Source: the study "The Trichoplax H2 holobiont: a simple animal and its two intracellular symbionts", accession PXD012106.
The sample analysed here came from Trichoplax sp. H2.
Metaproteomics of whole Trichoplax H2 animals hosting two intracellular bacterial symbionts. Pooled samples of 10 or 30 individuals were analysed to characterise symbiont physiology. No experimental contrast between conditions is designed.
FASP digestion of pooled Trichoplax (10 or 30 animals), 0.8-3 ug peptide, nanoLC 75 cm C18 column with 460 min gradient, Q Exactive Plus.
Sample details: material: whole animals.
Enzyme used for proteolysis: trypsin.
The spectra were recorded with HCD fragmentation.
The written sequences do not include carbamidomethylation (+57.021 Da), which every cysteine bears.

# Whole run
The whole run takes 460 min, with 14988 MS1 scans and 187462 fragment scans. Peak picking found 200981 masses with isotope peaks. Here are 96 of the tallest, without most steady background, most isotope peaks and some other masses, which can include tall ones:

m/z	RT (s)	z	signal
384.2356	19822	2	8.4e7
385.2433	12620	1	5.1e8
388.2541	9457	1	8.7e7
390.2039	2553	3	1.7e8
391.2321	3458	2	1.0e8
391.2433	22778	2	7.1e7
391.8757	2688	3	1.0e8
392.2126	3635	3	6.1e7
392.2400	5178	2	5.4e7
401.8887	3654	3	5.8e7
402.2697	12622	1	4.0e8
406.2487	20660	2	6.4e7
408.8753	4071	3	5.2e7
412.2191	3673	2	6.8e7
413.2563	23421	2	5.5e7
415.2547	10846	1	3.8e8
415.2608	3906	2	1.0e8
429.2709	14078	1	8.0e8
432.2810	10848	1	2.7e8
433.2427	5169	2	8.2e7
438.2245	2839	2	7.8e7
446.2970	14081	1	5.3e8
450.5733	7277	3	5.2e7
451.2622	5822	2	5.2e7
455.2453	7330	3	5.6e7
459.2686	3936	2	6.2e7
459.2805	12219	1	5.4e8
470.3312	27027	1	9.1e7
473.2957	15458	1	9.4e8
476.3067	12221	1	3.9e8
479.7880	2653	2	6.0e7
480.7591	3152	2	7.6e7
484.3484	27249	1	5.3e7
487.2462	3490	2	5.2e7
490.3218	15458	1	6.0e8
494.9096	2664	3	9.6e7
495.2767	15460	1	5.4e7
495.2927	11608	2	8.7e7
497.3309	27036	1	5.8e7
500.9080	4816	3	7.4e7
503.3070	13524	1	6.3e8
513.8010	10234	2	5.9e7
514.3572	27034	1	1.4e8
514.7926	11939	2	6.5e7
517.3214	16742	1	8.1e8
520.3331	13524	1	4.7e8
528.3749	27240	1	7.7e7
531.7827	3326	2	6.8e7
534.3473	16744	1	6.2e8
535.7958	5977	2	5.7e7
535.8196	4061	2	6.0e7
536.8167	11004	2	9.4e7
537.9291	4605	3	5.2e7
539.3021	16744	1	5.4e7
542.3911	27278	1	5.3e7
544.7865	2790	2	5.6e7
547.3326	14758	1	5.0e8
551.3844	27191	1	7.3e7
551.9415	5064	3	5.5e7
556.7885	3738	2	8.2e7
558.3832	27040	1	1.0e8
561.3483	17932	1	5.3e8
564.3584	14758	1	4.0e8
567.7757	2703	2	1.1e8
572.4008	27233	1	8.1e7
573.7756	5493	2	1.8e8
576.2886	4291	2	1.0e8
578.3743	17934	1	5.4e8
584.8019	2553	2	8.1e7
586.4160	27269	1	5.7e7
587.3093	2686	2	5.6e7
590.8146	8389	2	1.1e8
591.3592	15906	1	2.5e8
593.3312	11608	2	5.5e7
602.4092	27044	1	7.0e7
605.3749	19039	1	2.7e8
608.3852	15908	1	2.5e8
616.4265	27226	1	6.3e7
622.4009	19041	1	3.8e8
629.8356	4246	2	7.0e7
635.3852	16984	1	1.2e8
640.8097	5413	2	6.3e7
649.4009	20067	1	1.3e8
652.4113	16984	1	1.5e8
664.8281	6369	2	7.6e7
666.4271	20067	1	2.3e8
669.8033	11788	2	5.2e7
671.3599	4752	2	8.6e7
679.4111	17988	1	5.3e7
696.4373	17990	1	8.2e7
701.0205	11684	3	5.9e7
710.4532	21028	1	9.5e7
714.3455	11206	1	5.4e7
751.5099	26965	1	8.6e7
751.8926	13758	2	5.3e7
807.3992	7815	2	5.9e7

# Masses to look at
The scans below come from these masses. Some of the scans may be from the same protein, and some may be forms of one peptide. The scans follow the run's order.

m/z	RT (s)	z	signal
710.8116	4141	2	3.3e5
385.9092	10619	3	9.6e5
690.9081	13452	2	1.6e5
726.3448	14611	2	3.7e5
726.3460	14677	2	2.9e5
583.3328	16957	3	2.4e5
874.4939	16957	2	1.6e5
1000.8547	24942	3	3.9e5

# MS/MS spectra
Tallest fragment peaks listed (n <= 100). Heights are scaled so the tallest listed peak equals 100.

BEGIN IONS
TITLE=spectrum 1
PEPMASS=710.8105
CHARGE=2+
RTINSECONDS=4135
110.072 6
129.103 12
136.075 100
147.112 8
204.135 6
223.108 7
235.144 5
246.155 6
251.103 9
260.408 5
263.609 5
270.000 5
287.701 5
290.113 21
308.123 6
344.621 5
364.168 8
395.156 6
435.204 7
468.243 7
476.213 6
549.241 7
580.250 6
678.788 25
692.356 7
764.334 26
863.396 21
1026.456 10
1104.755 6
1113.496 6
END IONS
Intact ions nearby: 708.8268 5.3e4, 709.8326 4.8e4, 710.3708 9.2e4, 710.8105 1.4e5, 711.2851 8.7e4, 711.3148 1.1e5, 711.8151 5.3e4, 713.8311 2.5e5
Call: GSYSYVNTNACGK
ID confidence: 0.99
Could also be: none
Protein: Amine oxidase (TRIADDRAFT_31591, B3S9I2, Trichoplax adhaerens)
Peak assignments:
ion	m/z
y1	147.112
y2	204.135
y3	364.168
y4	435.204
y5	549.241
y7	764.334
y8	863.396
y9	1026.456
y10	1113.496
b3	308.123
b4	395.156
y1-H2O	129.103
b3-H2O	290.113
int. SY-CO	223.108
int. SY	251.103
immonium Y	136.075

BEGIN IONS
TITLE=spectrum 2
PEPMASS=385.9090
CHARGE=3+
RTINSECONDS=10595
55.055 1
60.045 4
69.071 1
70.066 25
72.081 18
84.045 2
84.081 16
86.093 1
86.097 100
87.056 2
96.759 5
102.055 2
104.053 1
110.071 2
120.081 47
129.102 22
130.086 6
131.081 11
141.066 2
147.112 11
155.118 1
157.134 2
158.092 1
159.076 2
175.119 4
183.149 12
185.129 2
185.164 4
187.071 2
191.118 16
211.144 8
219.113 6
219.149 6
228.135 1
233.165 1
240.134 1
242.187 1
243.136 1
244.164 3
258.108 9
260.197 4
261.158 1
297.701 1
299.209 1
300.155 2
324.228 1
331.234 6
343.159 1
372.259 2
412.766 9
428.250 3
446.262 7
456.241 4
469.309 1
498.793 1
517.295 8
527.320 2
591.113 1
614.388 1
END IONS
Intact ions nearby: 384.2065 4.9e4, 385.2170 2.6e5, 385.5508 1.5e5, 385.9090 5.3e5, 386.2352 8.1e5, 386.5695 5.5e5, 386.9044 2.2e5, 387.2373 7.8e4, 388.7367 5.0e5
Call: AFLPLLEKPK
ID confidence: 0.95
Could also be: none
Protein: Uncharacterized protein (TRIADDRAFT_31297, B3S8U0, Trichoplax adhaerens)
Peak assignments:
ion	m/z
y1	147.112
y2	244.164
y3	372.259
y5	614.388
y7++	412.766
y8++	469.309
b2	219.113
y1-H2O	129.102
y1-NH3	130.086
a2	191.118
int. LP-CO	183.149
int. LP	211.144
int. FL-CO	233.165
int. LE	243.136
int. FL	261.158
int. LPL	324.228
immonium P	70.066
immonium E-H2O	84.045
immonium K-NH3	84.081
immonium L/I	86.097
immonium E	102.055
immonium F	120.081

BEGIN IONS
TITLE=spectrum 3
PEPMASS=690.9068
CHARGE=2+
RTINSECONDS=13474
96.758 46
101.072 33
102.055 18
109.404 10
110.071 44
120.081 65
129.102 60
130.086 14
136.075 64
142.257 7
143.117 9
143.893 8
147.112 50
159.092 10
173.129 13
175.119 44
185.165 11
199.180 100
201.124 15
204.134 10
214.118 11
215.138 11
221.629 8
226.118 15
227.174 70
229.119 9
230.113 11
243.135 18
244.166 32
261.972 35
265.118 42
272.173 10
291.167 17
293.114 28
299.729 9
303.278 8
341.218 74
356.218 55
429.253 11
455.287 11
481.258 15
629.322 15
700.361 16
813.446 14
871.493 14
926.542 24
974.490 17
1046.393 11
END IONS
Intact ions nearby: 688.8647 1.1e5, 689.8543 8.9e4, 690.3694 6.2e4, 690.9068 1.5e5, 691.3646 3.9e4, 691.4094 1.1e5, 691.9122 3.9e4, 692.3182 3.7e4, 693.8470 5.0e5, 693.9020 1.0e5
Call: LIEVLLASSNPPK
ID confidence: 0.99
Could also be: none
Protein: Uncharacterized protein (TRIADDRAFT_31297, B3S8U0, Trichoplax adhaerens)
Peak assignments:
ion	m/z
y1	147.112
y2	244.166
y3	341.218
y6	629.322
y7	700.361
y8	813.446
b2	227.174
b3	356.218
b4	455.287
b9	926.542
y1-H2O	129.102
y1-NH3	130.086
a2	199.180
immonium E	102.055

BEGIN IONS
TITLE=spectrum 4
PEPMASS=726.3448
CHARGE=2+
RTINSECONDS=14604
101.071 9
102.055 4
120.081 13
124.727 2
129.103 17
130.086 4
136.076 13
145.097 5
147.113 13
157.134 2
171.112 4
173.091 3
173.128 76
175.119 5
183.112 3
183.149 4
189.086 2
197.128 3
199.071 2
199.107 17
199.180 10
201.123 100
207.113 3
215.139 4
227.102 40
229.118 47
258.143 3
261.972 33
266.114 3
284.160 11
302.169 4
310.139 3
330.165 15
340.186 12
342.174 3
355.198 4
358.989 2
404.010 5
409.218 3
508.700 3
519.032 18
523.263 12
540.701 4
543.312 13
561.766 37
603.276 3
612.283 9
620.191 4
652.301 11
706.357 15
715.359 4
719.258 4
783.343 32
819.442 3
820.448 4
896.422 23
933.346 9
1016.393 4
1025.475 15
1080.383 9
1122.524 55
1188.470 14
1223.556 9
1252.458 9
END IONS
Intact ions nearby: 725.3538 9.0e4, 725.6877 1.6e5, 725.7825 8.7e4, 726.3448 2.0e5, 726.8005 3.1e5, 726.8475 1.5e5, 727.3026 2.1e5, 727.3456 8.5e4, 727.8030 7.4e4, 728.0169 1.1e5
Call: DITPEIMENSFR
ID confidence: 0.99
Could also be: none
Protein: Uncharacterized protein (TRIADDRAFT_31297, B3S8U0, Trichoplax adhaerens)
Peak assignments:
ion	m/z
y1	175.119
y3	409.218
y4	523.263
y5	652.301
y6	783.343
y7	896.422
y8	1025.475
y9	1122.524
y9++	561.766
y10	1223.556
y10++	612.283
b2	229.118
b3	330.165
y10-H2O++	603.276
a2	201.123
a3	302.169
int. TP-CO	171.112
int. IT-H2O	197.128
int. TP	199.107
int. IT	215.139
int. PE	227.102
int. PEI	340.186
immonium E	102.055
immonium F	120.081

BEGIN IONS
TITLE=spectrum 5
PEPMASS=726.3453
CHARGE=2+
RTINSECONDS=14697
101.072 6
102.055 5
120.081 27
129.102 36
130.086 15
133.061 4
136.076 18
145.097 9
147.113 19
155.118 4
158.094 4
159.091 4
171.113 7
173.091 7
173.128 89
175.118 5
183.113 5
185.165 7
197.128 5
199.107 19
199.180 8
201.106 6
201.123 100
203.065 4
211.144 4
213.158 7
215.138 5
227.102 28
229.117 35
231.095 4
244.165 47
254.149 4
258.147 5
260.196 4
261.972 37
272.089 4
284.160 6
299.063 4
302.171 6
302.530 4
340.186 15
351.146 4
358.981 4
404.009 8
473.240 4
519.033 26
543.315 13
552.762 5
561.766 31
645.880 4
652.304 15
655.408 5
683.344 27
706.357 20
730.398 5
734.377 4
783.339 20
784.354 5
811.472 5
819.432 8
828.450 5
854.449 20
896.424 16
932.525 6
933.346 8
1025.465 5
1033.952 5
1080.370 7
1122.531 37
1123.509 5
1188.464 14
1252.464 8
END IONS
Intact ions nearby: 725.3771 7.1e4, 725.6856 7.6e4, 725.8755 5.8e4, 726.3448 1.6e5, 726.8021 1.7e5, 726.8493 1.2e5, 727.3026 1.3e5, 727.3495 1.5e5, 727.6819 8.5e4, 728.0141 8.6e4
The same precursor as scan 4, but 2 min later. The peaks in common include scan 4's b2, y1, y5, y6, y7, y8 and y9++.
Call: DITPEIMENSFR
ID confidence: 0.99
Could also be: none
Protein: Uncharacterized protein (TRIADDRAFT_31297, B3S8U0, Trichoplax adhaerens)
Peak assignments:
ion	m/z
y1	175.118
y5	652.304
y6	783.339
y7	896.424
y8	1025.465
y9++	561.766
b2	229.117
y1-NH3	158.094
y9-H2O++	552.762
a2	201.123
a3	302.171
int. PEI	340.186
immonium E	102.055
immonium F	120.081

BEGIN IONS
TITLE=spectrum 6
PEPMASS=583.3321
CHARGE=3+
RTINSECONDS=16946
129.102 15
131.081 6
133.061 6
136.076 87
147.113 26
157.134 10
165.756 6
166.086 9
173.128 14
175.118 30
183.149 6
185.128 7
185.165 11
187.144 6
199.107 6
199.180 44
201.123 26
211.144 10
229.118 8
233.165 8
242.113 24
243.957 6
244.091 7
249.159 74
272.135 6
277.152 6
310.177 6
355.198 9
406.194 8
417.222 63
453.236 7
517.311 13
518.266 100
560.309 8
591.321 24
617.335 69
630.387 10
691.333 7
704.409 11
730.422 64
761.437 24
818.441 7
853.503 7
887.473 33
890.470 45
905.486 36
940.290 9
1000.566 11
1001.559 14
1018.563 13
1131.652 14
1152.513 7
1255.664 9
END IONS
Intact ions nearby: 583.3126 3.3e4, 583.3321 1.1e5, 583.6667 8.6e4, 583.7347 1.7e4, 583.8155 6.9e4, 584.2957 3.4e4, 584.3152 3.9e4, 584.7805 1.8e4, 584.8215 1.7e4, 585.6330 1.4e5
Call: [Acetyl]-AQLVHINSILVTGANR
ID confidence: 0.99
Could also be: none
Protein: Uncharacterized protein (TRIADDRAFT_31297, B3S8U0, Trichoplax adhaerens)
Peak assignments:
ion	m/z
y1	175.118
y4	417.222
y5	518.266
y6	617.335
y7	730.422
b2	242.113
b3	355.198
b5	591.321
b6	704.409
b7	818.441
b8	905.486
b9	1018.563
b10	1131.652
y2-NH3	272.135
b8-H2O	887.473
b9-H2O	1000.566
int. SI-CO	173.128
int. SI	201.123

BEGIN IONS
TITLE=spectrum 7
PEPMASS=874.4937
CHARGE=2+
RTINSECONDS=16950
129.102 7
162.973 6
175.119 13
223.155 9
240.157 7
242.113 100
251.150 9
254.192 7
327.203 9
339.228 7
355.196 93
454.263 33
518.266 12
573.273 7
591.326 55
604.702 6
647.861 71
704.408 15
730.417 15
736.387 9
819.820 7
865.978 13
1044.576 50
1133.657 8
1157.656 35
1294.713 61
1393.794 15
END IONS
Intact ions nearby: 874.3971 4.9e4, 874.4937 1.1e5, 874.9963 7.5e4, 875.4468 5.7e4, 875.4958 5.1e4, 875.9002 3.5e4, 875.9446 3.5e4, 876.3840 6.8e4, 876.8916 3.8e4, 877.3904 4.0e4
Same neutral mass as scan 6, in a different charge state and at about the same time. Shared peaks include that scan's b2, b3, b5, b6, y1, y5 and y7.
Call: [Acetyl]-AQLVHINSILVTGANR
ID confidence: 0.99
Could also be: none
Protein: Uncharacterized protein (TRIADDRAFT_31297, B3S8U0, Trichoplax adhaerens)
Peak assignments:
ion	m/z
y1	175.119
y5	518.266
y7	730.417
y10	1044.576
y11	1157.656
y12	1294.713
y12++	647.861
y13	1393.794
b2	242.113
b3	355.196
b4	454.263
b5	591.326
b6	704.408
a3	327.203
p-NH3++	865.978
int. HI-CO	223.155
int. HI	251.150

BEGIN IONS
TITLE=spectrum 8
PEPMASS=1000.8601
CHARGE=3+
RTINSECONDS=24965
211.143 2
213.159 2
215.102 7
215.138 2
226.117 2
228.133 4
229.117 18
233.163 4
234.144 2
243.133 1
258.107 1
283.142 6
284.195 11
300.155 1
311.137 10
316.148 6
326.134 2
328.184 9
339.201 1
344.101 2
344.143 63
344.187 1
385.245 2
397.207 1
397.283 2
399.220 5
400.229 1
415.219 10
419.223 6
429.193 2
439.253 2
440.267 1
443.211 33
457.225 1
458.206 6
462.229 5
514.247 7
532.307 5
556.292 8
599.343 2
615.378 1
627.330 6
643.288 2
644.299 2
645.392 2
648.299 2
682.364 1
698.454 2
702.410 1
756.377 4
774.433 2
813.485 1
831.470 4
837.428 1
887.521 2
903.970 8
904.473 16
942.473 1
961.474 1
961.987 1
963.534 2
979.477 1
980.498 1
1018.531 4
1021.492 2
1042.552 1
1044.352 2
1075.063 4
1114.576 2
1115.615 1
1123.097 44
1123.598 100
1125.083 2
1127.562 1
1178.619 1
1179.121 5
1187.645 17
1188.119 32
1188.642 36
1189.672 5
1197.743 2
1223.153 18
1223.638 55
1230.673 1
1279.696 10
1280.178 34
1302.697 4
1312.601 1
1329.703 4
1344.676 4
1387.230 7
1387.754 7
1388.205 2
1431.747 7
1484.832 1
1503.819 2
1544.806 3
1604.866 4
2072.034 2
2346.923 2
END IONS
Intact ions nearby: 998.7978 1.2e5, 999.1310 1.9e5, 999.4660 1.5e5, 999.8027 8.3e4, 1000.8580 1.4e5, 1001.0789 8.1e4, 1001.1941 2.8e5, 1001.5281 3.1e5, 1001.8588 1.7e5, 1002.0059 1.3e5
Call: DIDVLAEPILDYQGRPLILFAGEATDR
ID confidence: 0.90
Could also be: none
Protein: Amine oxidase (TRIADDRAFT_31591, B3S9I2, Trichoplax adhaerens)
Peak assignments:
ion	m/z
y4	462.229
y6	648.299
y9	979.477
y12	1302.697
y16++	903.970
y17++	961.474
y20++	1123.097
y22++	1223.153
y23++	1279.696
b2	229.117
b3	344.143
b4	443.211
b5	556.292
b6	627.330
b7	756.377
y11-H2O	1187.645
y20-NH3++	1114.576
y21-H2O++	1178.619
y21-NH3++	1179.121
b3-H2O	326.134
a3	316.148
a4	415.219
int. AGE	258.107
int. VLA	284.195
int. IDV	328.184
int. DVLA	399.220
int. PILD	439.253
y16++ 13C	904.473
y20++ 13C	1123.598

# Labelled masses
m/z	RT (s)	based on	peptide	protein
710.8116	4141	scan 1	GSYSYVNTNACGK	Amine oxidase (B3S9I2)
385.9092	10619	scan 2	AFLPLLEKPK	Uncharacterized protein (B3S8U0)
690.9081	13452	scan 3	LIEVLLASSNPPK	Uncharacterized protein (B3S8U0)
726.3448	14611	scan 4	DITPEIMENSFR	Uncharacterized protein (B3S8U0)
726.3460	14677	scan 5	DITPEIMENSFR	Uncharacterized protein (B3S8U0)
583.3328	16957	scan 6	[Acetyl]-AQLVHINSILVTGANR	Uncharacterized protein (B3S8U0)
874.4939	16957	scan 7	[Acetyl]-AQLVHINSILVTGANR	Uncharacterized protein (B3S8U0)
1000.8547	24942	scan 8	DIDVLAEPILDYQGRPLILFAGEATDR	Amine oxidase (B3S9I2)

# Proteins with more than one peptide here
- Scans 1 and 8: 2 peptides of Amine oxidase (TRIADDRAFT_31591, B3S9I2, Trichoplax adhaerens). These scans cover residues 406-445 of its 477 residues.
- Scans 2, 3, 4, 5, 6 and 7: 4 peptides of Uncharacterized protein (TRIADDRAFT_31297, B3S8U0, Trichoplax adhaerens). These scans cover residues 2-17, 23-35, 106-117 and 129-138 of its 246 residues.